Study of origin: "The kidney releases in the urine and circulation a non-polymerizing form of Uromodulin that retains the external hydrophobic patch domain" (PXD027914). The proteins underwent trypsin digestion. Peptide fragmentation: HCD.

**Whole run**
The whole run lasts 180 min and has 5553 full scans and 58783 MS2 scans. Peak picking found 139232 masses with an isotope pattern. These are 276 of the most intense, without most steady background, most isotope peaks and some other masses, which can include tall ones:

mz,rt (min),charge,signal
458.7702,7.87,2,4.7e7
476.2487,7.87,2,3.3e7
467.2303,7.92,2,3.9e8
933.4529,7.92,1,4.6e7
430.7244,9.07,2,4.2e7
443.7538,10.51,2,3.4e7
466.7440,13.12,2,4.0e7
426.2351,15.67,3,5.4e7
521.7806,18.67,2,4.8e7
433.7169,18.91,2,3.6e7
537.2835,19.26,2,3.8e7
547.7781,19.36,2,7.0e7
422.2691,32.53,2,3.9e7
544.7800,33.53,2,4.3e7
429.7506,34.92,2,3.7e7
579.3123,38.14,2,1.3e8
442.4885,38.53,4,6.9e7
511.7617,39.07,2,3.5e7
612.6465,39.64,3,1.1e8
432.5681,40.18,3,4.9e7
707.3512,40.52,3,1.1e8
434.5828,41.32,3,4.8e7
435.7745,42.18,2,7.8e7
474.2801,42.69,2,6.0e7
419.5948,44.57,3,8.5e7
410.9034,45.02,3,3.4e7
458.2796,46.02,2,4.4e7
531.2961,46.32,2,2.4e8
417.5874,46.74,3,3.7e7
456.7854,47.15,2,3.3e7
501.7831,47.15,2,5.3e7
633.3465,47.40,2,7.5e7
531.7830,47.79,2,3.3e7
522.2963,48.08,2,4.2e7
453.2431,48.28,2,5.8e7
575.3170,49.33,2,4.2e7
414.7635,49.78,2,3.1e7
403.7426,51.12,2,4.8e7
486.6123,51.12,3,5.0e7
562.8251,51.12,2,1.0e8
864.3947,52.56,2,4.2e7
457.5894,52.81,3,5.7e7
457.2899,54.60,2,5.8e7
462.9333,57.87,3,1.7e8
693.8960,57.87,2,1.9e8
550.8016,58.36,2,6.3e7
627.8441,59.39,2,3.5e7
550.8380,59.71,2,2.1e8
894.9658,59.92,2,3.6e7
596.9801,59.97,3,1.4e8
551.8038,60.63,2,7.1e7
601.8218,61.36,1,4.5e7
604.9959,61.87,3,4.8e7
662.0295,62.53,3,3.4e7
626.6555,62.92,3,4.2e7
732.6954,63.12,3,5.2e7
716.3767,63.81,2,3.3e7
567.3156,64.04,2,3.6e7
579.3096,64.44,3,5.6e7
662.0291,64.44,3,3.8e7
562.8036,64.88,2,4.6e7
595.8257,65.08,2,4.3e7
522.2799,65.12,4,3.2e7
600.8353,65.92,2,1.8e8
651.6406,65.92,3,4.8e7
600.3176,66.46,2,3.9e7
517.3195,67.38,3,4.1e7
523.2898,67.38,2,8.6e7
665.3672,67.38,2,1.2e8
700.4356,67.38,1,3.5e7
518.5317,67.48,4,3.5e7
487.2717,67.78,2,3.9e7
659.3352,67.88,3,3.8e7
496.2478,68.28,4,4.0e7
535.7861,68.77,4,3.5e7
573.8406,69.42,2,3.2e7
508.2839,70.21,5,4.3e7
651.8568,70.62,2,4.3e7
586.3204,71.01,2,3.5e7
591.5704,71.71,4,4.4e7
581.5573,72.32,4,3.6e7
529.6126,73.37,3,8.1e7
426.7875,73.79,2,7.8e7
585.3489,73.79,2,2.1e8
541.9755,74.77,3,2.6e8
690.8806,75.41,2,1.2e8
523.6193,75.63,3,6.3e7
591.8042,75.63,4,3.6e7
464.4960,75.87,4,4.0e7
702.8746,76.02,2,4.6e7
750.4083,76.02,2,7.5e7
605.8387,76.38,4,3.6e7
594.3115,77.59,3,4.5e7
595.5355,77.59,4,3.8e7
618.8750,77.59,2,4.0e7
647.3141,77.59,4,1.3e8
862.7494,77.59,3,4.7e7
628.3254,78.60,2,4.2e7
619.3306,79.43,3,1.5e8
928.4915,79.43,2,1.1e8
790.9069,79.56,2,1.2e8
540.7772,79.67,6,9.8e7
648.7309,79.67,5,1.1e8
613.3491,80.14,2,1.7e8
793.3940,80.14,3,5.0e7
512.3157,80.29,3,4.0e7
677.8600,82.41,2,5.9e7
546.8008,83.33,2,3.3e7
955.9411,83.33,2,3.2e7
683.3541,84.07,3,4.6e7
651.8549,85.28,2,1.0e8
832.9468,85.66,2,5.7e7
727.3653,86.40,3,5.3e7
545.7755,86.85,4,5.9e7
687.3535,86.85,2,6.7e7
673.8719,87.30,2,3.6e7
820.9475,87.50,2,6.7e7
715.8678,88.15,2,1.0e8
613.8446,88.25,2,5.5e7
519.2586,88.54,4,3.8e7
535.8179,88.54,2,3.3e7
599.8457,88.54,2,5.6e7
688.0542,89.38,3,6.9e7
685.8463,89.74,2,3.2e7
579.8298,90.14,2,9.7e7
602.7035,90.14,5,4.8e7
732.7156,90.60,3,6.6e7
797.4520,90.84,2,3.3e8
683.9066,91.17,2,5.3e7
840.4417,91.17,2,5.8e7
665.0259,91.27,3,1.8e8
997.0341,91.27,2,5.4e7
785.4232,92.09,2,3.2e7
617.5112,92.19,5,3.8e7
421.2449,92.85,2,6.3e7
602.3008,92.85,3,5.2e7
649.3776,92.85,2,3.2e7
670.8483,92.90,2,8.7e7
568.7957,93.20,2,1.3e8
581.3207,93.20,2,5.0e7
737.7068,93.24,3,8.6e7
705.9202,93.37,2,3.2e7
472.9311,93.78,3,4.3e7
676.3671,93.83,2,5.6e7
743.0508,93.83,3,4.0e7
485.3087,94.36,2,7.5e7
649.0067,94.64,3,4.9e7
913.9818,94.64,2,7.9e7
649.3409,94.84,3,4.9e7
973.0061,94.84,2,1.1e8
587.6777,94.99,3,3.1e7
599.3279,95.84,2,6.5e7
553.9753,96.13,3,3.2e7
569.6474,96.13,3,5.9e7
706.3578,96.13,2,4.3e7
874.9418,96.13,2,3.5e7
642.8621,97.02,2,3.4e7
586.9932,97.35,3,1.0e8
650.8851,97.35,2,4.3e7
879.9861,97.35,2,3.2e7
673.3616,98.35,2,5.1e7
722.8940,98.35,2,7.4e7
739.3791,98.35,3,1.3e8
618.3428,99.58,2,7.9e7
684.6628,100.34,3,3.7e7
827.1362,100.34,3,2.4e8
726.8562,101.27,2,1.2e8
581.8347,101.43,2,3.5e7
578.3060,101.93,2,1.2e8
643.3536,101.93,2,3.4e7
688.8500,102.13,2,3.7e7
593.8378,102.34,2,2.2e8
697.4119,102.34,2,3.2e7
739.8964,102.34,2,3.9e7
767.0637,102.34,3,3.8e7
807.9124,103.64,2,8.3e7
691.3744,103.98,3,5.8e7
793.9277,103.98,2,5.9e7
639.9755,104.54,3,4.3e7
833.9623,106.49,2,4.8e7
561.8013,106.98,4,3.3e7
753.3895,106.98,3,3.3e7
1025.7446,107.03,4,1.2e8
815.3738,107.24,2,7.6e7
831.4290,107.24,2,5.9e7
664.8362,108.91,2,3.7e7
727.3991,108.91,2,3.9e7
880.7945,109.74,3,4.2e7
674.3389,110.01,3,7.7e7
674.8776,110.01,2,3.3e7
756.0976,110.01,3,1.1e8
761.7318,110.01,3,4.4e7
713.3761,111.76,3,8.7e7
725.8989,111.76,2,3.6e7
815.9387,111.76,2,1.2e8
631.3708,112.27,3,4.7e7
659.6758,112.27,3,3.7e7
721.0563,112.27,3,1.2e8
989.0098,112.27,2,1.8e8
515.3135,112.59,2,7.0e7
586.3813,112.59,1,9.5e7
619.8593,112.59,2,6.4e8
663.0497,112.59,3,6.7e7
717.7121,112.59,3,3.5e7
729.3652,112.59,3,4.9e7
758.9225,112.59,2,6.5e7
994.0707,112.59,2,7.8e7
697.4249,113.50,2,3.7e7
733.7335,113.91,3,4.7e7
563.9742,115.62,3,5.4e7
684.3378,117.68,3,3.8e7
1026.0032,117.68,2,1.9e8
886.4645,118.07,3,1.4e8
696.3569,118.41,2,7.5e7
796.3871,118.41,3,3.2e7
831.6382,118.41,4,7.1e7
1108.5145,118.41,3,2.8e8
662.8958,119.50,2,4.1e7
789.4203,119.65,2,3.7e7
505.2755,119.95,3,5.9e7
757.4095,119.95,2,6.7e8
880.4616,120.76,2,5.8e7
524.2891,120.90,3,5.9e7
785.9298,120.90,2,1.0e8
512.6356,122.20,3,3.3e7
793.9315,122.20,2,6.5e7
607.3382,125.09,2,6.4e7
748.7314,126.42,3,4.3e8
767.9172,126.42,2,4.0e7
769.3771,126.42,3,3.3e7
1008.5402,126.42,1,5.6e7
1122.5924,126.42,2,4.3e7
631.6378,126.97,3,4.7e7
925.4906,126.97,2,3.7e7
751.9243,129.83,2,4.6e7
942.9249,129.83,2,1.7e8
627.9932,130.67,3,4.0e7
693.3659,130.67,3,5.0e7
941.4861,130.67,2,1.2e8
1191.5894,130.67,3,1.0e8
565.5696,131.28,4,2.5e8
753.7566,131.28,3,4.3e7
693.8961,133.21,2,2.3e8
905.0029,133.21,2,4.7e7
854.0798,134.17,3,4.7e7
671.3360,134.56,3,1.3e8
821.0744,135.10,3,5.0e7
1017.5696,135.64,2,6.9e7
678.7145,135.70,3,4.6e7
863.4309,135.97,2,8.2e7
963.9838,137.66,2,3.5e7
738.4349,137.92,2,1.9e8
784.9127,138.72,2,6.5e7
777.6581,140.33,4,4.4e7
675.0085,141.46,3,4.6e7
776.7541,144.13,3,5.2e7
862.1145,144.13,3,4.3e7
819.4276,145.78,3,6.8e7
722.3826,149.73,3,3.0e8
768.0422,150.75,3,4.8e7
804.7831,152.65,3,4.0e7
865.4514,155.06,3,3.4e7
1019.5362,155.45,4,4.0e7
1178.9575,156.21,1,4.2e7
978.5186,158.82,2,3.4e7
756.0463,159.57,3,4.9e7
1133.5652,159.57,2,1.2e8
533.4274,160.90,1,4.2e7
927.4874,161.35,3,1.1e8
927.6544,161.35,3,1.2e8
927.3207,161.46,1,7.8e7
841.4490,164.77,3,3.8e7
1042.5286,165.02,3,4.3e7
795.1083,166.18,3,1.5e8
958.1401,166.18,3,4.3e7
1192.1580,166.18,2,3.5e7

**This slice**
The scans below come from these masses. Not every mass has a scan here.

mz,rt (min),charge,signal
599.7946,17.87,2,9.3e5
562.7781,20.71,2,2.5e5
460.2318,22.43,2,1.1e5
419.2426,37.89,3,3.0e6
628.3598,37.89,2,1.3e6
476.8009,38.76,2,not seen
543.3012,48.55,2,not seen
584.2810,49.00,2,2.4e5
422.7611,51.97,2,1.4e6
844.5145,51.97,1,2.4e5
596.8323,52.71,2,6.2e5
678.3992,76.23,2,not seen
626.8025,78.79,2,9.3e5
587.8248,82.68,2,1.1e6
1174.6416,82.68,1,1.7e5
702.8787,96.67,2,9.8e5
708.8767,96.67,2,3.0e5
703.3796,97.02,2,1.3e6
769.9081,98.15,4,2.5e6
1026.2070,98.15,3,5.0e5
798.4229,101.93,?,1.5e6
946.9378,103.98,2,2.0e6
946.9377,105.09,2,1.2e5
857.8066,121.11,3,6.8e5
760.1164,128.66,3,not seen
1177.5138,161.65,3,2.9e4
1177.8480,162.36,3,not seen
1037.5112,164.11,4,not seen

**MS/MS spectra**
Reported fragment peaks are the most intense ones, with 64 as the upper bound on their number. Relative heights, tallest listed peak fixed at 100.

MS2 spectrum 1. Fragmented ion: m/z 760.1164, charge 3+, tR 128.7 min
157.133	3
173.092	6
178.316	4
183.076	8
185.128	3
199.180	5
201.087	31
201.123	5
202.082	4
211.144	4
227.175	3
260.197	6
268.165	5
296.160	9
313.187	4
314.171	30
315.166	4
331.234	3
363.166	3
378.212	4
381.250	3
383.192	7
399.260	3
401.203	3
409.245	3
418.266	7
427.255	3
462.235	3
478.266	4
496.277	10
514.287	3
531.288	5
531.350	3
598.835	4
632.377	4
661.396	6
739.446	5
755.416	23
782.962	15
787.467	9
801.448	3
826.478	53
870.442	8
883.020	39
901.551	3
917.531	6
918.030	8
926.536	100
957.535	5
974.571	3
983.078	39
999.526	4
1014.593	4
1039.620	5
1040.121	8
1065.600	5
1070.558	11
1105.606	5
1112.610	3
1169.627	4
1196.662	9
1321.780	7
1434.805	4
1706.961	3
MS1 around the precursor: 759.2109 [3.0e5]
Proposed peptide: EALLSLSSRPPLNLGAQISALK
Confidence: fairly high
Fragment ions: y18 2+ (926.536) | y16 2+ (826.478) | y17 2+ (883.020) | y19 2+ (983.078) | b2 (201.087) | b3 (314.171) | y15 2+ (782.962) | b5-H2O (496.277) | b3-H2O (296.160) | y8 (787.467) | y18-NH3 2+ (918.030) | b2-H2O (183.076) | y20 2+ isotope (1040.121) | y13 (1321.780) | y4 (418.266) | a2 (173.092) | y18-H2O 2+ (917.531) | y13 2+ (661.396) | y2 (260.197) | y14 2+ (739.446) | y20 2+ (1039.620) | internal-LL-CO (199.180) | y4-NH3 2+ (201.123) | b9 (957.535) | internal-AQI (313.187) | internal-PL (211.144) | y10 (1014.593) | y19-NH3 2+ (974.571) | y3 (331.234) | b4 (427.255) | internal-LL (227.175) | b5 (514.287) | internal-AL (185.128) | a4 (399.260) | y5 (531.350) | b4-H2O (409.245) | internal-AL-CO (157.133)

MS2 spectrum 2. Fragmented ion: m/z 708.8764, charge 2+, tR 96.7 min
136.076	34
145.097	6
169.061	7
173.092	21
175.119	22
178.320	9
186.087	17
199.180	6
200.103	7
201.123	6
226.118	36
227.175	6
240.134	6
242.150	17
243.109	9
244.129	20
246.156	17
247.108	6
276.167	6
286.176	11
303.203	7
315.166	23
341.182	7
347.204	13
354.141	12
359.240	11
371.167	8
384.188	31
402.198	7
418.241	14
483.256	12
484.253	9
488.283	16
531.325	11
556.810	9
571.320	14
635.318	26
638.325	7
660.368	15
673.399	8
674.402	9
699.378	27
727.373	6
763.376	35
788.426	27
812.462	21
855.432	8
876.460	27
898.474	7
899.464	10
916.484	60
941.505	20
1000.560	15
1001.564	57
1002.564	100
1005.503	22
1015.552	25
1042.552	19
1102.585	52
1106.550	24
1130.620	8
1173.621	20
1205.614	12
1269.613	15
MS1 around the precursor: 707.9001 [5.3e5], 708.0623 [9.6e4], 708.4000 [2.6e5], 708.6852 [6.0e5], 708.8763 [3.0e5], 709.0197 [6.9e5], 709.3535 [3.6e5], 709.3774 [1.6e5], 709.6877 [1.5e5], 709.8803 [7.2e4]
Proposed peptide: (+43.01)-TVASVQQELAATR
Confidence: fairly high
Fragment ions: y8 (916.484) | y10 (1102.585) | b2-H2O (226.118) | b4-H2O (384.188) | y7 (788.426) | y9 (1015.552) | b3 (315.166) | y1 (175.119) | y11 (1173.621) | b2 (244.129) | y6 (660.368) | y4 (418.241) | y3 (347.204) | b5-H2O (483.256) | y5 (531.325) | y8-NH3 (899.464) | y8-H2O (898.474) | b4 (402.198) | y2 (276.167)

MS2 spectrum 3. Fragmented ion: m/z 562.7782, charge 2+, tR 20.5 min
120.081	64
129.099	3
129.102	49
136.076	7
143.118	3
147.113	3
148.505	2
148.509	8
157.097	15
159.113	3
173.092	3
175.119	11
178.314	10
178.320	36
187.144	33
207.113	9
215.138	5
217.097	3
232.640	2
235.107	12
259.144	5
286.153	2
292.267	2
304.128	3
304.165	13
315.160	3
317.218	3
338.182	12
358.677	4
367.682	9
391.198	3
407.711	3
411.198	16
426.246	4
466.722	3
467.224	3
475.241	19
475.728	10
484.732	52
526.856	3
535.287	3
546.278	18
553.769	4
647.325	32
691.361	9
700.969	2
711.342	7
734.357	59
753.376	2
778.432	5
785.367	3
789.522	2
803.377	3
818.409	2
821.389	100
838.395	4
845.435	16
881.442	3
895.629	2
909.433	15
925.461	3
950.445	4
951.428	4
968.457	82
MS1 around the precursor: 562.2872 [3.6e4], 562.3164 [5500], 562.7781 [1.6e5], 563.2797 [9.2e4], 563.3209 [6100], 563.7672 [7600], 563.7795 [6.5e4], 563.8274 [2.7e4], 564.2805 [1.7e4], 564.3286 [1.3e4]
Proposed peptide: GVFSSTAHYR
Confidence: high
Fragment ions: y7 (821.389) | y8 (968.457) | imm. F (120.081) | y6 (734.357) | y8 2+ (484.732) | a2 (129.102) | y5 (647.325) | y3 (475.241) | y4 (546.278) | y7 2+ (411.198) | b2 (157.097) | b3 (304.165) | internal-FS (235.107) | y2 (338.182) | y1 (175.119) | internal-FS-CO (207.113) | y6 2+ (367.682) | imm. Y (136.076) | parent-H2O 2+ (553.769) | y8-NH3 (951.428) | y6-H2O 2+ (358.677) | b4 (391.198) | internal-FS-H2O (217.097) | internal-TA (173.092) | y5-H2O 2+ (315.160) | y7-H2O (803.377) | b3-H2O (286.153)
Probable second peptide in the scan: TIAM(+15.99)GSTEGLK, charge 2, m/z 562.29; its peaks: y1 (147.113) | b2 (215.138) | y3 (317.218) | y7 (691.361) | y8 (838.395) | y9 (909.433)

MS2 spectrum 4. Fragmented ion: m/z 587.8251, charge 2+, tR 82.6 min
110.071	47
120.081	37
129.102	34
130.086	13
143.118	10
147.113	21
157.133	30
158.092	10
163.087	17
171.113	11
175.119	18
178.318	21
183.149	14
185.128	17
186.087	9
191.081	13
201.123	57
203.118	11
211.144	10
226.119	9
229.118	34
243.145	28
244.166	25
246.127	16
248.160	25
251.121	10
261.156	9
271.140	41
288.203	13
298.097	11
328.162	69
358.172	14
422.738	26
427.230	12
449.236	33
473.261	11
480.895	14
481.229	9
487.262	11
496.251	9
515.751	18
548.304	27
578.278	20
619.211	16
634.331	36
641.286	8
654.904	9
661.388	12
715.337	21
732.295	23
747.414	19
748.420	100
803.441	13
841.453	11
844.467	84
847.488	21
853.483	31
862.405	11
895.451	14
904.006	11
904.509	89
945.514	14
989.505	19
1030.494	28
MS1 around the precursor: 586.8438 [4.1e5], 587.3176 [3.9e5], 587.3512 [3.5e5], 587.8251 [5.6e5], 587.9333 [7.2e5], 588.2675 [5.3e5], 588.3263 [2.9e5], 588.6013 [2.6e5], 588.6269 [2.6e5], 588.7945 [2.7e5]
Proposed peptide: (+43.01)-GGLGVSIVSTNK
Confidence: fairly high
Fragment ions: y7 (748.420) | y9 (904.509) | b4 (328.162) | b3 (271.140) | y1-H2O (129.102) | y4 (449.236) | a3 (243.145) | y5 (548.304) | y8 (847.488) | y1 (147.113) | y1-NH3 (130.086) | y6 (661.388) | b5 (427.230) | y2 (261.156) | b6-H2O (496.251)

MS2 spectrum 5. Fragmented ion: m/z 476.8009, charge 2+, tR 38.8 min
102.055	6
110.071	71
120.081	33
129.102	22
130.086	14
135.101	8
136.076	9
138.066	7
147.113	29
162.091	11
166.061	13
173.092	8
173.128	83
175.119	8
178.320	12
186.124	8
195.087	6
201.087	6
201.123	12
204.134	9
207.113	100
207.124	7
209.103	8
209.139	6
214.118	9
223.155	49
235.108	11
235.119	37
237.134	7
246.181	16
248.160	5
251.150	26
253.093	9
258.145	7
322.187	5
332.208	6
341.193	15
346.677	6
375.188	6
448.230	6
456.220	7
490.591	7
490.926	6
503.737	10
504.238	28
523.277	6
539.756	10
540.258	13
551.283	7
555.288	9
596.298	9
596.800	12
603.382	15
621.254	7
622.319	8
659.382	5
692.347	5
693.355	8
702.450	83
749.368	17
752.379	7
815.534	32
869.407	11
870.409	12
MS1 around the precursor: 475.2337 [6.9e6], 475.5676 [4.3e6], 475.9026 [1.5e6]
Proposed peptide: HIVTLLTR
Confidence: fairly high
Fragment ions: y6 (702.450) | imm. H (110.071) | a2 (223.155) | y7 (815.534) | b2 (251.150) | y5 (603.382) | y1 (175.119) | b3-H2O (332.208)

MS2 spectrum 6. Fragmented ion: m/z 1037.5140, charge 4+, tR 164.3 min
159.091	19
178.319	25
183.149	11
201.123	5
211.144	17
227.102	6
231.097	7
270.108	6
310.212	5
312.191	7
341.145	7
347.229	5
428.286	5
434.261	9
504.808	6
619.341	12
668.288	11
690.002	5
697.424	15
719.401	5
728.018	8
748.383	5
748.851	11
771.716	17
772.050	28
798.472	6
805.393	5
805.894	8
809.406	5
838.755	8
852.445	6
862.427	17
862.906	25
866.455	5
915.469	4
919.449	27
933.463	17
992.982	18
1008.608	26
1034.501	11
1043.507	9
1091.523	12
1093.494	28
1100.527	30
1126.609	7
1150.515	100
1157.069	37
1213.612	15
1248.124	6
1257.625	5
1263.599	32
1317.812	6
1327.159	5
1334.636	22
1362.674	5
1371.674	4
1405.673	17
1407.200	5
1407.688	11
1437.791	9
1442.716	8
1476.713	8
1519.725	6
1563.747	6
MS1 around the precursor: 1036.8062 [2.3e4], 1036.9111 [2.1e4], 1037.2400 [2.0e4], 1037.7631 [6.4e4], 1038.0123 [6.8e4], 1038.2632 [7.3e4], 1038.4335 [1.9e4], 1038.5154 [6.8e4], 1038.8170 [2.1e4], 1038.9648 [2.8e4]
Proposed peptide: ISAVMQHVHSNYEIDLFTNLLSASAAAIGC(+57.02)ANEGQSSLK
Confidence: high
Fragment ions: y11 (1150.515) | b20 2+ (1157.069) | y12 (1263.599) | b19 2+ (1100.527) | y10 (1093.494) | b20 3+ isotope (772.050) | b16 2+ (919.449) | b15 2+ (862.906) | y13 (1334.636) | b17 2+ (992.982) | y9 (933.463) | y14 (1405.673) | y8 (862.427) | b20 3+ (771.716) | b21 2+ (1213.612) | y6 (619.341) | b19-H2O 2+ (1091.523) | b18-H2O 2+ (1034.501) | b13 2+ (748.851) | b18 2+ (1043.507) | y4 (434.261) | b14 2+ isotope (805.894) | b27 2+ (1442.716) | y15 (1476.713) | b22-H2O 2+ (1248.124) | y16 (1563.747) | y3 (347.229) | b14 2+ (805.393) | y7 (748.383) | b25-H2O 2+ (1362.674) | b24-H2O 2+ (1327.159) | b21 3+ (809.406) | b26 2+ (1407.200) | b2 (201.123) | b8 (866.455) | b25 2+ (1371.674)

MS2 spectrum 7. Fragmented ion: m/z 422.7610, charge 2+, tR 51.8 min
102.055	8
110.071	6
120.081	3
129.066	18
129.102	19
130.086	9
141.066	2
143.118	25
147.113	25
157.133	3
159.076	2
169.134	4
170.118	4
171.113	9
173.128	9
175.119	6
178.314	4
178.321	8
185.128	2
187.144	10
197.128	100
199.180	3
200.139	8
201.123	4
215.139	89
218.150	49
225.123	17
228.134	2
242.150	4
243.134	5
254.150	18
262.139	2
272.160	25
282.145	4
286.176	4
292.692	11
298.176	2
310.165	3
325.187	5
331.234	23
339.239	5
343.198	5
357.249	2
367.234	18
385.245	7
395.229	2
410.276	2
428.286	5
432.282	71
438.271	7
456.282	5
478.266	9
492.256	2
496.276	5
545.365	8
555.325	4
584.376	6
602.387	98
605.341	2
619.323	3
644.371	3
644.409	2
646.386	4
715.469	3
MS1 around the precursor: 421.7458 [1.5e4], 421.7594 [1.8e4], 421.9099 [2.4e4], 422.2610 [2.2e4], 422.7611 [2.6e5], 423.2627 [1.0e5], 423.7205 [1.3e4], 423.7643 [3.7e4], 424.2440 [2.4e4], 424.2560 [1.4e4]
Proposed peptide: EIGLTLAK
Confidence: high
Fragment ions: y6 (602.387) | a2 (215.139) | y4 (432.282) | y2 (218.150) | a3 (272.160) | internal-IG-CO (143.118) | y1 (147.113) | y3 (331.234) | y1-H2O (129.102) | b2-H2O (225.123) | y6-H2O 2+ (292.692) | y1-NH3 (130.086) | internal-IG (171.113) | y5 (545.365) | y2-H2O (200.139) | a1 (102.055) | internal-IGLT (385.245) | y6-H2O (584.376) | b5-H2O (496.276) | b2 (243.134) | internal-TLA (286.176) | y2-NH3 (201.123) | b3-H2O (282.145) | internal-LA-CO (157.133) | y7 (715.469) | internal-LA (185.128) | b4-H2O (395.229)

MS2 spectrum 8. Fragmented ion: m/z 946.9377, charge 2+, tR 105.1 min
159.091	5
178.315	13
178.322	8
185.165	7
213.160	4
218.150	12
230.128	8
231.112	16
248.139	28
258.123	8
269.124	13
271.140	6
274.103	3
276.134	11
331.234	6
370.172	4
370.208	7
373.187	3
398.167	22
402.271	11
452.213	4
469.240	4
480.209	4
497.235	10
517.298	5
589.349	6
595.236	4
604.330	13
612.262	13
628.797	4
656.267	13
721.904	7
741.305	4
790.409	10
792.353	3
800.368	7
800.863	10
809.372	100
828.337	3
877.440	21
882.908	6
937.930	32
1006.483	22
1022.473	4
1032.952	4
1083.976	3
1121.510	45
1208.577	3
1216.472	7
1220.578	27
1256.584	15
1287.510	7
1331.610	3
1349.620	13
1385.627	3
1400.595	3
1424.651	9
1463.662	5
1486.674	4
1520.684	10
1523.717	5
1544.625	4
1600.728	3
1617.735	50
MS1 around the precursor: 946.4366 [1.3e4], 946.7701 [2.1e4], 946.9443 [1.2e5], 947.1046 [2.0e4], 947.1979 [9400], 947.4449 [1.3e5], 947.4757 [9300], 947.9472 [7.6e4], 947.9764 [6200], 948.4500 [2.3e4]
Proposed peptide: QFPGNEVDESWSDALAK
Confidence: high
Fragment ions: y15 2+ (809.372) | y15 (1617.735) | y10 (1121.510) | parent-H2O 2+ (937.930) | a2 (248.139) | y11 (1220.578) | internal-PGNE (398.167) | y9 (1006.483) | y8 (877.440) | internal-PGNEVD (612.262) | y12 (1349.620) | b6-NH3 (656.267) | internal-PGN (269.124) | y6 (604.330) | y2 (218.150) | b2 (276.134) | y4 (402.271) | y7 (790.409) | internal-PGNEV (497.235) | y15-NH3 2+ (800.863) | y14 (1520.684) | b2-H2O (258.123) | y15-H2O 2+ (800.368) | y16 2+ (882.908) | y3 (331.234) | imm. W (159.091) | y5 (517.298) | y13 (1463.662) | b14-H2O (1544.625) | internal-SDA (274.103) | y12-H2O (1331.610) | b3 (373.187)

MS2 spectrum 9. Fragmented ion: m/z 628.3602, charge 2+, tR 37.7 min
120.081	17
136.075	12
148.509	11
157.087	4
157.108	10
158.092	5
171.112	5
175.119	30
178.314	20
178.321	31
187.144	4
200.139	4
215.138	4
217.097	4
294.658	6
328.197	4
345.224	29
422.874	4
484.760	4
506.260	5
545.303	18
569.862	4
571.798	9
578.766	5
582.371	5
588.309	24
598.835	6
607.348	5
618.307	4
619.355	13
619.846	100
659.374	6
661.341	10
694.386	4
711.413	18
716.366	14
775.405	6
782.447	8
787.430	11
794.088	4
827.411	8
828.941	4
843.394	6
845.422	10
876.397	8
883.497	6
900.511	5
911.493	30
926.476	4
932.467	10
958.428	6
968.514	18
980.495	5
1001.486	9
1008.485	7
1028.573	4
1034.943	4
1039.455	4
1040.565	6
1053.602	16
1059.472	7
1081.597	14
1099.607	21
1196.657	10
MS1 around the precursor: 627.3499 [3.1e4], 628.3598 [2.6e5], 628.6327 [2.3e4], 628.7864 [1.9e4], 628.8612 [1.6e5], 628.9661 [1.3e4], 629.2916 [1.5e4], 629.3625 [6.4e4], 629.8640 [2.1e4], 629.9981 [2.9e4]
Proposed peptide: RAQILEAEGLR
Confidence: high
Fragment ions: parent-NH3 2+ (619.846) | y1 (175.119) | b8 (911.493) | y3 (345.224) | y10 (1099.607) | y5 (545.303) | b6 (711.413) | b9 (968.514) | a10 (1053.602) | b10 (1081.597) | parent-H2O 2+ (619.355) | y7 (787.430) | y1-H2O (157.108) | b7 (782.447) | a8 (883.497) | b5 (582.371) | internal-GL (171.112) | y8 (900.511) | y1-NH3 (158.092) | y9 (1028.573) | b9 2+ (484.760) | y3-NH3 (328.197) | b6-NH3 (694.386)

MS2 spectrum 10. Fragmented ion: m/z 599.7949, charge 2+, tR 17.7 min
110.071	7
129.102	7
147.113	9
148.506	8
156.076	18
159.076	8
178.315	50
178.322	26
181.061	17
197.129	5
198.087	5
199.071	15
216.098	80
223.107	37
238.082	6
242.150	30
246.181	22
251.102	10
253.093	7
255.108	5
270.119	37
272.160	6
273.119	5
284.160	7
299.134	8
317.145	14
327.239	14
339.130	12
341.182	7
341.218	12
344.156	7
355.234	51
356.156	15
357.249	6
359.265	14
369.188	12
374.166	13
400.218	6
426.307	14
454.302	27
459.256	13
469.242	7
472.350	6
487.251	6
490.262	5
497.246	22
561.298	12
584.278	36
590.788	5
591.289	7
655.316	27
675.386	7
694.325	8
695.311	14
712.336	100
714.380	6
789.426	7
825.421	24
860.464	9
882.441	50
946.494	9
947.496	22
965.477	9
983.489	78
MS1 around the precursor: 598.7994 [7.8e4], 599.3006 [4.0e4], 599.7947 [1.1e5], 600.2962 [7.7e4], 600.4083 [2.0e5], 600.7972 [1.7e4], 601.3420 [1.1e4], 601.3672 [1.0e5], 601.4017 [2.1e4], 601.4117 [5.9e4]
Proposed peptide: SQTGLGASGAVNH
Confidence: high
Fragment ions: y8 (712.336) | b2 (216.098) | y11 (983.489) | y10 (882.441) | y2 (270.119) | y6 (584.278) | internal-LGA (242.150) | y7 (655.316) | y9 (825.421) | y5 (497.246) | y1 (156.076) | b2-NH3 (199.071) | b4-H2O (356.156) | y8-NH3 (695.311) | b3 (317.145) | b4 (374.166) | a5 (459.256) | y3 (369.188) | y11-H2O (965.477) | b3-H2O (299.134) | internal-TG (159.076) | y8-H2O (694.325) | b5-H2O (469.242) | y2-NH3 (253.093) | parent-H2O 2+ isotope (591.289) | imm. H (110.071) | b5 (487.251) | internal-QTGL (400.218) | internal-TGL (272.160) | internal-GASG (273.119) | parent-H2O 2+ (590.788) | b2-H2O (198.087)

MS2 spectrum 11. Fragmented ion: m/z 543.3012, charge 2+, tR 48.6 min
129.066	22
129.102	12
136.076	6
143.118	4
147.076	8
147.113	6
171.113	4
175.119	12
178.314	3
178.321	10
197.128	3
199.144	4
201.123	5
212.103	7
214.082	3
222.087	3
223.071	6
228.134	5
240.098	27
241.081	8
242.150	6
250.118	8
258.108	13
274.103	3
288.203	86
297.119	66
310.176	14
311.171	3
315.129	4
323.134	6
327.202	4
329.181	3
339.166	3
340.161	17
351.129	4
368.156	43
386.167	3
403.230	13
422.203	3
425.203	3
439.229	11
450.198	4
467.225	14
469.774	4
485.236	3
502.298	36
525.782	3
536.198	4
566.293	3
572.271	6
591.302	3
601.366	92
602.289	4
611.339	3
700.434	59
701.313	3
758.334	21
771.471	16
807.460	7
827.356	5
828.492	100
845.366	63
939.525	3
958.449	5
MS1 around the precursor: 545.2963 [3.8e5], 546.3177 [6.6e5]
Proposed peptide: EQGAVVVDIR
Confidence: high
Fragment ions: y8 (828.492) | y5 (601.366) | y2 (288.203) | b3-H2O (297.119) | y6 (700.434) | b4-H2O (368.156) | y4 (502.298) | b2-H2O (240.098) | y7 (771.471) | b5-H2O (467.225) | y3 (403.230) | b2 (258.108) | y1 (175.119) | b2-NH3 (241.081) | internal-GAV (228.134) | internal-AV-CO (143.118) | y9-H2O 2+ (469.774) | b3 (315.129) | internal-AV (171.113) | internal-VV (199.144) | internal-GAVV (327.202) | b5 (485.236) | y9-NH3 (939.525) | b4 (386.167) | b6-H2O (566.293)
Probable second peptide in the scan: GAISGEFDYK, charge 2, m/z 543.76; its peaks: b2 (129.066) | y1 (147.113) | b3 (242.150) | y2 (310.176) | b4 (329.181) | y3 (425.203) | y4 (572.271) | y5 (701.313) | y6 (758.334) | y7 (845.366) | y8 (958.449)

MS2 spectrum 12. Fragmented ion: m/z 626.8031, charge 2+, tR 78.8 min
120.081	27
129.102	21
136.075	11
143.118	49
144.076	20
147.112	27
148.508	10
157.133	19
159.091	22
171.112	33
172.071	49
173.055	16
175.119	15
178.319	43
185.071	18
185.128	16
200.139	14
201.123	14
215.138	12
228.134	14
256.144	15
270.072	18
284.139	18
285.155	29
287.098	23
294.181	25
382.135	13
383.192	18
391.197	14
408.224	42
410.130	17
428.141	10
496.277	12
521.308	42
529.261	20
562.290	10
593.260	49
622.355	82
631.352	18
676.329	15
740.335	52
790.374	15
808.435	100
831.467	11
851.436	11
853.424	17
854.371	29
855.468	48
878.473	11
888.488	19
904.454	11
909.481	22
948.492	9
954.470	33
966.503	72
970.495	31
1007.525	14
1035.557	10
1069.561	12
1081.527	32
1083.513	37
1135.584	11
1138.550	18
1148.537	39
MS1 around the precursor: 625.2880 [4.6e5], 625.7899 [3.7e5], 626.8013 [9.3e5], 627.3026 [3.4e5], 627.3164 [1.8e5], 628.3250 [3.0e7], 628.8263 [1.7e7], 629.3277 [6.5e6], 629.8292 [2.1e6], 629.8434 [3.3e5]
Proposed peptide: NGDGTWTLNFK
Confidence: high
Fragment ions: y6 (808.435) | y5 (622.355) | y8 (966.503) | b2 (172.071) | y3 (408.224) | y4 (521.308) | y9 (1081.527) | y1 (147.112) | imm. F (120.081) | y2 (294.181) | b3 (287.098) | y7 (909.481) | imm. W (159.091) | y1-H2O (129.102) | a2 (144.076) | b3-NH3 (270.072) | y10 (1138.550) | internal-GD (173.055) | y3-NH3 (391.197) | internal-LN (228.134) | internal-LN-CO (200.139) | internal-TL (215.138) | b5-NH3 (428.141) | y8-H2O (948.492)
Probable second peptide in the scan: AVETIDFMTAR, charge 2, m/z 627.31; its peaks: b2 (171.112) | y1 (175.119) | y6 (740.335) | y7 (853.424) | y8 (954.470) | y9 (1083.513)

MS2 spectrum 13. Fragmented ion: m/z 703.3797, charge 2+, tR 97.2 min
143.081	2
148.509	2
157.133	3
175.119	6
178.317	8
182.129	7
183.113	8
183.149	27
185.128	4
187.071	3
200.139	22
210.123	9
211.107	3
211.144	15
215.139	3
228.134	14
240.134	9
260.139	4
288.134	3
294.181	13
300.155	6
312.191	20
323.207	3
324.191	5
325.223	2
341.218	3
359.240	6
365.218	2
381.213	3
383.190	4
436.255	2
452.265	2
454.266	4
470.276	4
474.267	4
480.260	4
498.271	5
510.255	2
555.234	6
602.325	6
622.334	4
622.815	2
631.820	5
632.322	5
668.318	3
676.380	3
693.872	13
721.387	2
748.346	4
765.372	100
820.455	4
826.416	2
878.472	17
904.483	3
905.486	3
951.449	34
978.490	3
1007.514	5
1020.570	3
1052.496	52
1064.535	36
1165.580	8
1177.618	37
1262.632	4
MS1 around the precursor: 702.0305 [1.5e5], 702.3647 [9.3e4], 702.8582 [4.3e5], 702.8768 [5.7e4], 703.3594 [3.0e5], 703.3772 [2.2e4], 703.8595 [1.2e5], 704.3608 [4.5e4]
Proposed peptide: QVIGEIYQDLAR via the M+1 peak
Confidence: high
Fragment ions: y10 (1177.618) | y9 (1064.535) | a2 (200.139) | y7 (878.472) | b2 (228.134) | parent-H2O 2+ (693.872) | b2-H2O (210.123) | y5 (602.325) | y3 (359.240) | y1 (175.119) | internal-IGE (300.155) | b3-NH3 (324.191) | y8 (1007.514) | y4 (474.267) | b3 (341.218) | b4-NH3 (381.213) | b2-NH3 (211.107) | b3-H2O (323.207) | b5-NH3 (510.255)

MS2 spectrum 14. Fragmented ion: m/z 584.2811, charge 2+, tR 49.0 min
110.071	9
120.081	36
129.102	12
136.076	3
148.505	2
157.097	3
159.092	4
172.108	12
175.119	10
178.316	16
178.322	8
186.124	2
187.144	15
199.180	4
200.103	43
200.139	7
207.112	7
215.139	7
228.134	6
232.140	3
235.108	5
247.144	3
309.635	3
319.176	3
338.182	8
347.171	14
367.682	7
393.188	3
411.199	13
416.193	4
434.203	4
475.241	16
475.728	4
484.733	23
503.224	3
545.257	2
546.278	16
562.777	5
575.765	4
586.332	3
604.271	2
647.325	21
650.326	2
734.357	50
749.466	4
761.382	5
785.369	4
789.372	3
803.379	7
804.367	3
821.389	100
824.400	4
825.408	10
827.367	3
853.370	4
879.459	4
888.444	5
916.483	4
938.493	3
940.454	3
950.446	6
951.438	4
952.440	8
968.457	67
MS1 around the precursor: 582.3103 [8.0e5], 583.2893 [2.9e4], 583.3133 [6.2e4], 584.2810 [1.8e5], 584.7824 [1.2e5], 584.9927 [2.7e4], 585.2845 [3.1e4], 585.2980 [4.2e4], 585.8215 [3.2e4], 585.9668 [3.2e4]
Compared with scan 3, the neutral mass is about 43.01 Da heavier. Recurring here: scan 3's y4, y5, y6, y6 2+, y7, y7 2+, y8 and y8 2+. Moved by the same mass: that scan's b2 to 200.103, b3 to 347.171, b4 to 434.203.
Proposed peptide: (+43.01)-GVFSSTAHYR
Confidence: fairly high
Fragment ions: y7 (821.389) | y8 (968.457) | y6 (734.357) | b2 (200.103) | imm. F (120.081) | y8 2+ (484.733) | y5 (647.325) | y4 (546.278) | y3 (475.241) | b3 (347.171) | y7 2+ (411.199) | a2 (172.108) | y1 (175.119) | imm. H (110.071) | y2 (338.182) | internal-FS-CO (207.112) | y7-H2O (803.379) | y6 2+ (367.682) | y8-H2O (950.446) | internal-FS (235.108) | y8-H2O 2+ (475.728) | parent-NH3 2+ (575.765) | y8-NH3 (951.438) | b4 (434.203) | b4-H2O (416.193) | y7-NH3 (804.367) | imm. Y (136.076) | b5-H2O (503.224) | a3 (319.176) | internal-VF (247.144) | b6-H2O (604.271)

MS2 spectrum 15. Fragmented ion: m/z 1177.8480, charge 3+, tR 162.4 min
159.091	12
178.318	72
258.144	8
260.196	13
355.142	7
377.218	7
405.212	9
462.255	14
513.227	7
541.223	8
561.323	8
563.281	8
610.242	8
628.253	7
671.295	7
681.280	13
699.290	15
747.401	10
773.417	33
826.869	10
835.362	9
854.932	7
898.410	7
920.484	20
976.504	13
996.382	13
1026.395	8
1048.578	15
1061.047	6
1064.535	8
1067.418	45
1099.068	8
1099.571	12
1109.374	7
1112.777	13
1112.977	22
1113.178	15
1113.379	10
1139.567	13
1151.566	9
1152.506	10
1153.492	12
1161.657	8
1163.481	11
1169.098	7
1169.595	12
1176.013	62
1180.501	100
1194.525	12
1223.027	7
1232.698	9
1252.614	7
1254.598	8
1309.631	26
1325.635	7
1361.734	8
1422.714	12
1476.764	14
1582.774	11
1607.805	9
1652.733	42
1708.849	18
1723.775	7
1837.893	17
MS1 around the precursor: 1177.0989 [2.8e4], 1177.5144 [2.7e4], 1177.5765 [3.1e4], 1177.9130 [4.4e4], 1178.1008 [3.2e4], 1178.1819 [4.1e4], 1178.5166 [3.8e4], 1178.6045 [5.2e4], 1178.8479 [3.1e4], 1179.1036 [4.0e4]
Proposed peptide: YFDNHDGFALPPC(+57.02)WSAPDDADYTQWVSDIK via the M+1 peak
Confidence: fairly high
Fragment ions: b10 (1180.501) | y20 2+ (1176.013) | b9 (1067.418) | y14 (1652.733) | internal-PPC(+57.02)WSA (699.290) | y4 (462.255) | y2 (260.196) | y8 (976.504) | b8 (996.382) | y9 (1139.567) | imm. W (159.091) | b10-NH3 (1163.481) | a10 (1152.506) | y14 2+ (826.869) | y6 (747.401) | y10 (1254.598) | y5 (561.323) | internal-PPC(+57.02)W (541.223) | internal-PPC(+57.02) (355.142) | internal-PPC(+57.02)WS (628.253) | y15 (1723.775) | y11 (1325.635)

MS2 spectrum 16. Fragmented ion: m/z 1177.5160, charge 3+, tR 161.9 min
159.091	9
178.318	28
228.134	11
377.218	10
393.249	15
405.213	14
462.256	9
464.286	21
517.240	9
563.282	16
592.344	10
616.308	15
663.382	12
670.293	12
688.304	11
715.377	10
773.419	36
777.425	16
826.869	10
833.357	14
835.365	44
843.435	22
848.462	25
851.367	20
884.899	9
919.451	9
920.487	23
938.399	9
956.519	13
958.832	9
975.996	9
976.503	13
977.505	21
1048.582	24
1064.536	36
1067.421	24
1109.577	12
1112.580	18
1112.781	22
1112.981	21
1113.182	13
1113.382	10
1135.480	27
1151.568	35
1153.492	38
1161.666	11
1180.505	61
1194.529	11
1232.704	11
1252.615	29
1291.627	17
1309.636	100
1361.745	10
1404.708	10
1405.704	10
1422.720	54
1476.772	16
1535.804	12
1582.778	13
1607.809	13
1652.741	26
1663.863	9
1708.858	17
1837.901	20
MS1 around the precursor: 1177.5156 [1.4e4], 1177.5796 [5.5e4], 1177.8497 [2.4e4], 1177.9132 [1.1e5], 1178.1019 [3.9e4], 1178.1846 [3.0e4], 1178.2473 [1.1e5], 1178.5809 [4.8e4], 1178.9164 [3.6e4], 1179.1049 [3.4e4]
Proposed peptide: YFDNHDGFALPPC(+57.02)WSAPDDADYTQWVSDIK
Confidence: low
Fragment ions: b10 (1180.505) | y14 (1652.741) | b9 (1067.421) | y8 (976.503) | y14 2+ (826.869) | imm. W (159.091) | y4 (462.256)
Probable second peptide in the scan: AGAAGSSWYSSQPTGNFVVQILGTSSEANAQAFVK, charge 3, m/z 1177.58; its peaks: y3 (393.249) | y4 (464.286) | y5 (592.344) | y6 (663.382) | b8 (688.304) | y7 (777.425) | y8 (848.462) | b9 (851.367) | b10 (938.399) | y9 (977.505) | y10 (1064.536) | y11 (1151.568) | b12 (1153.492) | y12 (1252.615) | y13 (1309.636) | y14 (1422.720) | y15 (1535.804) | y16 (1663.863)

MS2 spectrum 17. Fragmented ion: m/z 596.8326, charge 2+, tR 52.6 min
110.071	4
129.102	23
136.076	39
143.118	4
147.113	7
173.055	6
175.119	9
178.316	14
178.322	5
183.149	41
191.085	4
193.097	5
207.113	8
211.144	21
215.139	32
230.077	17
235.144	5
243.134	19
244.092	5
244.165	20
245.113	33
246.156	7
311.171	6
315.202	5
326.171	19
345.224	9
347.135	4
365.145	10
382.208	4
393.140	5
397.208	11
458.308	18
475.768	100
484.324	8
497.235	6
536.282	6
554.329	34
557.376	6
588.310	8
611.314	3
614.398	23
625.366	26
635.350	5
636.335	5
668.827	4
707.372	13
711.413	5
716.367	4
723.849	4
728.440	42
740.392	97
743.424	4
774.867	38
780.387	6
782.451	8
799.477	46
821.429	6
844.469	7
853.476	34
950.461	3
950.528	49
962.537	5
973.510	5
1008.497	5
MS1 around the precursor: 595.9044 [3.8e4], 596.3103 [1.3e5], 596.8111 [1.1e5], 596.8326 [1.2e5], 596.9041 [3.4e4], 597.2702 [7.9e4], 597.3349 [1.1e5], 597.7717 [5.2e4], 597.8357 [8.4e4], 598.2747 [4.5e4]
Proposed peptide: LEPLDAPAAAPK
Confidence: high
Fragment ions: y10 2+ (475.768) | y8 (740.392) | y10 (950.528) | internal-PL-CO (183.149) | y6 (554.329) | y9 (853.476) | a2 (215.139) | y7 (625.366) | y1-H2O (129.102) | internal-PL (211.144) | y2 (244.165) | internal-PLD (326.171) | b2 (243.134) | internal-PLDA (397.208) | y1 (147.113) | internal-APAA (311.171) | y3 (315.202)
Probable second peptide in the scan: DGGYANGVIVAR, charge 2, m/z 596.31; its peaks: b2 (173.055) | y1 (175.119) | b3 (230.077) | y2 (246.156) | y3 (345.224) | b4 (393.140) | y4 (458.308) | y5 (557.376) | y6 (614.398) | y7 (728.440) | y8 (799.477) | y9 (962.537)

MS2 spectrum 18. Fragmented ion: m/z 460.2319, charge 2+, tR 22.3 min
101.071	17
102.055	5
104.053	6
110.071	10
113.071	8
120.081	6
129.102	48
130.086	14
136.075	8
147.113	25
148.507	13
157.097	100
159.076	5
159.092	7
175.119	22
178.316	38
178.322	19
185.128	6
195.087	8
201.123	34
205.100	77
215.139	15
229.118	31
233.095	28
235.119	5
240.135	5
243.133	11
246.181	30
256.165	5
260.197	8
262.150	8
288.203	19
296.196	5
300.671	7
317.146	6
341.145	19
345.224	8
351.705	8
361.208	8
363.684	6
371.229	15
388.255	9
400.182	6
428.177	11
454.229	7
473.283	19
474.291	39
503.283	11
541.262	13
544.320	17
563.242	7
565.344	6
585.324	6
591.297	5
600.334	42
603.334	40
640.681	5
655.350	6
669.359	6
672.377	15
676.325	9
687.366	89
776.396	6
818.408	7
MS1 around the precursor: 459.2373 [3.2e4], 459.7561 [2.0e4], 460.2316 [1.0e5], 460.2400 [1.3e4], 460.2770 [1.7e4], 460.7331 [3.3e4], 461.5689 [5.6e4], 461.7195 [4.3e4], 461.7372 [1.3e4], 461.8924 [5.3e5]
Proposed peptide: TMSPDQLK
Confidence: high
Fragment ions: y6 (687.366) | a2 (205.100) | y1-H2O (129.102) | y5 (600.334) | b2 (233.095) | y1 (147.113) | internal-PDQ (341.145) | imm. Q (101.071) | y3-NH3 (371.229) | y1-NH3 (130.086) | internal-SPDQ (428.177) | y4 (503.283) | y3 (388.255) | y2 (260.197) | y5 2+ (300.671) | y7 (818.408) | internal-PDQL (454.229) | imm. M (104.053) | y6-H2O (669.359)

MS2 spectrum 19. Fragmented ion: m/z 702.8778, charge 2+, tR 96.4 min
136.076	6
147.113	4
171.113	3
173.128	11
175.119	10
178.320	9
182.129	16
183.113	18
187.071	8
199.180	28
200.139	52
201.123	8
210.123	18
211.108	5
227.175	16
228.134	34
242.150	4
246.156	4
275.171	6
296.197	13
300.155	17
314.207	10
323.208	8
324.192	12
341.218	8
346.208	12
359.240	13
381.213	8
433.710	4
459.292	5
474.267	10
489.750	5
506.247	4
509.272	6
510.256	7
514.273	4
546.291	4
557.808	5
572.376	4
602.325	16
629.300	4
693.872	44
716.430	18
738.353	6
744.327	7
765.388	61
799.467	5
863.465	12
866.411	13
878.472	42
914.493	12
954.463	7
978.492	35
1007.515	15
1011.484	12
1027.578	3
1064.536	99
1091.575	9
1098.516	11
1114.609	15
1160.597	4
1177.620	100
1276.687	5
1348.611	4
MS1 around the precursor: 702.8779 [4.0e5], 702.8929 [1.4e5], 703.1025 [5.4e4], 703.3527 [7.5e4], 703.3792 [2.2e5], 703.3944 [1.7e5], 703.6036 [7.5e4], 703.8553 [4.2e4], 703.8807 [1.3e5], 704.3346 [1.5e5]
Proposed peptide: QVIGEIYQDLAR
Confidence: high
Fragment ions: y10 (1177.620) | y9 (1064.536) | y6 (765.388) | a2 (200.139) | parent-H2O 2+ (693.872) | y7 (878.472) | b2 (228.134) | b2-H2O (210.123) | internal-IGE (300.155) | y5 (602.325) | y8 (1007.515) | y3 (359.240) | b3-NH3 (324.192) | y4 (474.267) | y1 (175.119) | b4-NH3 (381.213) | internal-GE (187.071) | b3 (341.218) | b3-H2O (323.208) | b5-NH3 (510.256) | imm. Y (136.076) | b5-H2O (509.272) | y11 (1276.687) | b2-NH3 (211.108) | y2 (246.156) | y10-NH3 (1160.597) | internal-IG (171.113)
Probable second peptide in the scan: LLSLDM(+15.99)GSLIAGAK, charge 2, m/z 702.89; its peaks: y1 (147.113) | b2 (227.175) | y3 (275.171) | b3 (314.207) | y4 (346.208) | y5 (459.292) | y6 (572.376) | y8 (716.430) | y9 (863.465) | y10 (978.492) | y11 (1091.575)

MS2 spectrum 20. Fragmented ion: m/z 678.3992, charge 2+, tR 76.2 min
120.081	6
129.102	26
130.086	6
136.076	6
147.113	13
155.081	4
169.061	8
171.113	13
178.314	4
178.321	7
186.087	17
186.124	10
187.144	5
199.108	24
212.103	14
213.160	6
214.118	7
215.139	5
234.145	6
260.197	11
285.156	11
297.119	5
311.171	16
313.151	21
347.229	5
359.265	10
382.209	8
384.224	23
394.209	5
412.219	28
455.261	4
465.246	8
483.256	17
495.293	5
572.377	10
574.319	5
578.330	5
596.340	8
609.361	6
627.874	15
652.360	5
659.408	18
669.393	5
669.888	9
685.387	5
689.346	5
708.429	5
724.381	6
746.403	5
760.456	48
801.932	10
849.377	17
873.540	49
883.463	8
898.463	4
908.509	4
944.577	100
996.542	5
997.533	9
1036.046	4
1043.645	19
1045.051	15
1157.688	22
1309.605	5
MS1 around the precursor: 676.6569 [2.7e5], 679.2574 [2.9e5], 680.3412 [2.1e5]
Proposed peptide: TPNVALTSGGVVLK
Confidence: high
Fragment ions: y10 (944.577) | y9 (873.540) | y8 (760.456) | b4 (412.219) | y1-H2O (129.102) | b2 (199.108) | a4 (384.224) | y12 (1157.688) | b3 (313.151) | y11 (1043.645) | y7 (659.408) | b5 (483.256) | internal-PNV (311.171) | y13 2+ (627.874) | internal-PN (212.103) | a2 (171.113) | y1 (147.113) | a3 (285.156) | y2 (260.197) | y6 (572.377) | y3 (359.265) | internal-NV-CO (186.124) | b11 (997.533) | parent-NH3 2+ (669.888) | b5-H2O (465.246) | b6 (596.340) | internal-PNVA (382.209) | internal-NV (214.118) | internal-VL (213.160) | y1-NH3 (130.086) | internal-LT-CO (187.144) | b6-H2O (578.330) | parent-H2O 2+ (669.393) | b4-H2O (394.209) | internal-PNVAL (495.293) | internal-LT (215.139) | b10 (898.463) | a5 (455.261)
Probable second peptide in the scan: GQVLVKPGSVKPHTTFEAEVYVLSK, charge 4, m/z 679.13; its peaks: b2 (186.087) | y2 (234.145) | y3 (347.229) | y5 (609.361) | y6 (708.429) | y8 (908.509)

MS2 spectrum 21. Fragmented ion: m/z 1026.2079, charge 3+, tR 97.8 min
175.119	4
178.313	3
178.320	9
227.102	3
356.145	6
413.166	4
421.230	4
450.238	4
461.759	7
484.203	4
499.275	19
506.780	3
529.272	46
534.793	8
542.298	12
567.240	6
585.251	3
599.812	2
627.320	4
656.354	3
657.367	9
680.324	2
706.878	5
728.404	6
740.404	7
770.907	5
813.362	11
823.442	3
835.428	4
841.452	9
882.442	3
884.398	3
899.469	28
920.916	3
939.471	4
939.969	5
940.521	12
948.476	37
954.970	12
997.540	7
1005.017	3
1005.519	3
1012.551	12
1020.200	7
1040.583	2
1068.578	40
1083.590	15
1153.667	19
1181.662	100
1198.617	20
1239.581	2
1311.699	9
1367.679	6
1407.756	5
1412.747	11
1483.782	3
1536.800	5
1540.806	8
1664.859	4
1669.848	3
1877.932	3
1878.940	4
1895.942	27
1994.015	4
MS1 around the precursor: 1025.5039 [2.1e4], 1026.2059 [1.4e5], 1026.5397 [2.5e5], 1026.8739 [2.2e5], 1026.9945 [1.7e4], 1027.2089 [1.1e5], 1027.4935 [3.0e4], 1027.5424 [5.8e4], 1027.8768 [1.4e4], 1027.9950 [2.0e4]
Proposed peptide: RQNVELTVGAIPEEGATLDALGNAKPGAER
Confidence: high
Fragment ions: b11 (1181.662) | y5 (529.272) | b10 (1068.578) | y19 2+ (948.476) | y9 (899.469) | y19 (1895.942) | y12 (1198.617) | b9 2+ (499.275) | a11 (1153.667) | y11 (1083.590) | y10 (1012.551) | b8 (940.521) | y11 2+ (542.298) | y14 (1412.747) | y13 (1311.699) | y6 (657.367) | b7 (841.452) | b10 2+ (534.793) | y16 (1540.806) | b9 (997.540) | b6 (740.404) | b8-H2O 2+ (461.759) | parent-H2O 3+ (1020.200) | y7 (728.404) | internal-PEE (356.145) | b14 (1536.800) | y14 2+ (706.878) | b13 (1407.756) | y19-NH3 2+ (939.969) | y16 2+ (770.907) | y9 2+ (450.238) | b19 (1994.015) | internal-PEEGA (484.203) | b16 (1664.859) | y1 (175.119) | internal-PEEG (413.166) | b5 (627.320) | y19-H2O 2+ (939.471) | b7 2+ (421.230) | y19-H2O isotope (1878.940) | y17 2+ (835.428) | y13 2+ (656.354) | y20 2+ isotope (1005.519) | y10 2+ (506.780) | internal-PEEGAT (585.251) | internal-PE (227.102) | b7-H2O (823.442) | y9-NH3 (882.442) | y15 (1483.782) | y17 (1669.848) | y19-H2O (1877.932) | y20 2+ (1005.017) | a10 (1040.583) | y12 2+ (599.812)

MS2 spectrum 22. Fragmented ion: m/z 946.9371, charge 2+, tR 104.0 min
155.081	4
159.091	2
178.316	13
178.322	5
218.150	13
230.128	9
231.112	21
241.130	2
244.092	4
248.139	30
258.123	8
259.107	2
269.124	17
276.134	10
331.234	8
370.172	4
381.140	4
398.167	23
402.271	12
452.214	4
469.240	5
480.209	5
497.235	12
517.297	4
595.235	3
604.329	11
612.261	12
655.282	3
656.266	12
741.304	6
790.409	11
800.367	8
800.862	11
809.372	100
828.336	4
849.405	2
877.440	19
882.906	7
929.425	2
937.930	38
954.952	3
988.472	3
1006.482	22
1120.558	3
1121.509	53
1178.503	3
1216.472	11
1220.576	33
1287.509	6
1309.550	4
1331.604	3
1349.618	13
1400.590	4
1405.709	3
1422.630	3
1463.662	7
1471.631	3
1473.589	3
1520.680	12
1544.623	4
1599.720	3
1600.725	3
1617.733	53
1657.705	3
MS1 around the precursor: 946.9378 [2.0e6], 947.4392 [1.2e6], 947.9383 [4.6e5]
The same precursor as scan 8. Shared peaks include scan 8's y10, y11, y12, y13, y14, y15, y15 2+ and y16 2+.
Proposed peptide: QFPGNEVDESWSDALAK
Confidence: high
Fragment ions: y15 2+ (809.372) | y10 (1121.509) | y15 (1617.733) | parent-H2O 2+ (937.930) | y11 (1220.576) | a2 (248.139) | internal-PGNE (398.167) | y9 (1006.482) | y8 (877.440) | internal-PGN (269.124) | y2 (218.150) | y12 (1349.618) | b6-NH3 (656.266) | internal-PGNEVD (612.261) | internal-PGNEV (497.235) | y4 (402.271) | y14 (1520.680) | y6 (604.329) | y15-NH3 2+ (800.862) | y7 (790.409) | b2 (276.134) | y3 (331.234) | y15-H2O 2+ (800.367) | b2-H2O (258.123) | y16 2+ (882.906) | y13 (1463.662) | y5 (517.297) | internal-NE (244.092) | b14-H2O (1544.623) | internal-PG (155.081) | y9-H2O (988.472) | b13-H2O (1473.589) | y15-H2O isotope (1600.725) | y12-H2O (1331.604) | y15-H2O (1599.720) | b15-H2O (1657.705) | b6-H2O (655.282) | imm. W (159.091) | b2-NH3 (259.107)

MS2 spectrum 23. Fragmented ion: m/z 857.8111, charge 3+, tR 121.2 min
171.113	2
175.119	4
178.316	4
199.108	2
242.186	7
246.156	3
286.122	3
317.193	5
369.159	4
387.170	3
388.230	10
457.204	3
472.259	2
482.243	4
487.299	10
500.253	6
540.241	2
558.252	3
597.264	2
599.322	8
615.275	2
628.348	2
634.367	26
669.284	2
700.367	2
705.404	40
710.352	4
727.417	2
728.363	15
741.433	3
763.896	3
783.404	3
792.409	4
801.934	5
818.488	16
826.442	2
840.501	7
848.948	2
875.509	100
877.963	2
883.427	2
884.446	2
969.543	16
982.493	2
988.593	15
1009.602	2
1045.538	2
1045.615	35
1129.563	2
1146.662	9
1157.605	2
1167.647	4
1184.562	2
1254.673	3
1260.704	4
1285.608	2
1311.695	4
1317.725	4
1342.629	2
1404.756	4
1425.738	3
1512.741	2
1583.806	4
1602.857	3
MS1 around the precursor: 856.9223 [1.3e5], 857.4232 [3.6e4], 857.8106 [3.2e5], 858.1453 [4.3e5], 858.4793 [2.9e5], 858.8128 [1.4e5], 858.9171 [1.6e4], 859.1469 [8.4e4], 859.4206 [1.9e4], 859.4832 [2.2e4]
Proposed peptide: LKPGMTIVEPTSGNTGIGLAFVAAAR
Confidence: fairly high
Fragment ions: y9 (875.509) | y7 (705.404) | y11 (1045.615) | y6 (634.367) | b9 (969.543) | y8 (818.488) | y10 (988.593) | y5 (487.299) | y4 (388.230) | y12 (1146.662) | internal-PGMTIV (599.322) | b2 (242.186) | b8 (840.501) | internal-PGMTI (500.253) | y17 2+ (801.934) | y3 (317.193) | y14 (1317.725) | b11 (1167.647) | y13 (1260.704) | b16 2+ (792.409) | b16 (1583.806) | y15 (1404.756) | b13 (1311.695) | y1 (175.119) | b7 (741.433) | b15 2+ (763.896) | internal-PGMT (387.170) | internal-PTSGN (457.204) | b12 (1254.673) | b16-H2O 2+ (783.404) | internal-PTSGNT (558.252) | b14 (1425.738) | y17 (1602.857) | internal-PGM (286.122) | y2 (246.156) | internal-PT (199.108) | internal-GI (171.113) | b6 (628.348) | b17 2+ (848.948)

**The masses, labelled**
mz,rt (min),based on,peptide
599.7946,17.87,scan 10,SQTGLGASGAVNH
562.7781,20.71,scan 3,GVFSSTAHYR
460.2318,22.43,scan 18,TMSPDQLK
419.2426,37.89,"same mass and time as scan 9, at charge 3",RAQILEAEGLR
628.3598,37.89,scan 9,RAQILEAEGLR
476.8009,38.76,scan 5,HIVTLLTR
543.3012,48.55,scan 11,EQGAVVVDIR
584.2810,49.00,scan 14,(+43.01)-GVFSSTAHYR
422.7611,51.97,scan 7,EIGLTLAK
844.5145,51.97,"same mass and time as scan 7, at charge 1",EIGLTLAK
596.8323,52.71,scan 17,LEPLDAPAAAPK
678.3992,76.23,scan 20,TPNVALTSGGVVLK
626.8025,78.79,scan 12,NGDGTWTLNFK
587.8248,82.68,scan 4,(+43.01)-GGLGVSIVSTNK
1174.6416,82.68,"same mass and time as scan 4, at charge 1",(+43.01)-GGLGVSIVSTNK
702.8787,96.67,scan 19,QVIGEIYQDLAR
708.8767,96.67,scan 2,(+43.01)-TVASVQQELAATR
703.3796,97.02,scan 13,QVIGEIYQDLAR via the M+1 peak
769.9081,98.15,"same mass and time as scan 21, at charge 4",RQNVELTVGAIPEEGATLDALGNAKPGAER
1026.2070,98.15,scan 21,RQNVELTVGAIPEEGATLDALGNAKPGAER
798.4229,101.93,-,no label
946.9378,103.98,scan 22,QFPGNEVDESWSDALAK
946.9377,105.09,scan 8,QFPGNEVDESWSDALAK
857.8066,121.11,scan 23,LKPGMTIVEPTSGNTGIGLAFVAAAR
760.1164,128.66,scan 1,EALLSLSSRPPLNLGAQISALK
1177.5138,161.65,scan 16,YFDNHDGFALPPC(+57.02)WSAPDDADYTQWVSDIK (uncertain)
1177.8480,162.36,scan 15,YFDNHDGFALPPC(+57.02)WSAPDDADYTQWVSDIK via the M+1 peak
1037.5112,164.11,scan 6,ISAVMQHVHSNYEIDLFTNLLSASAAAIGC(+57.02)ANEGQSSLK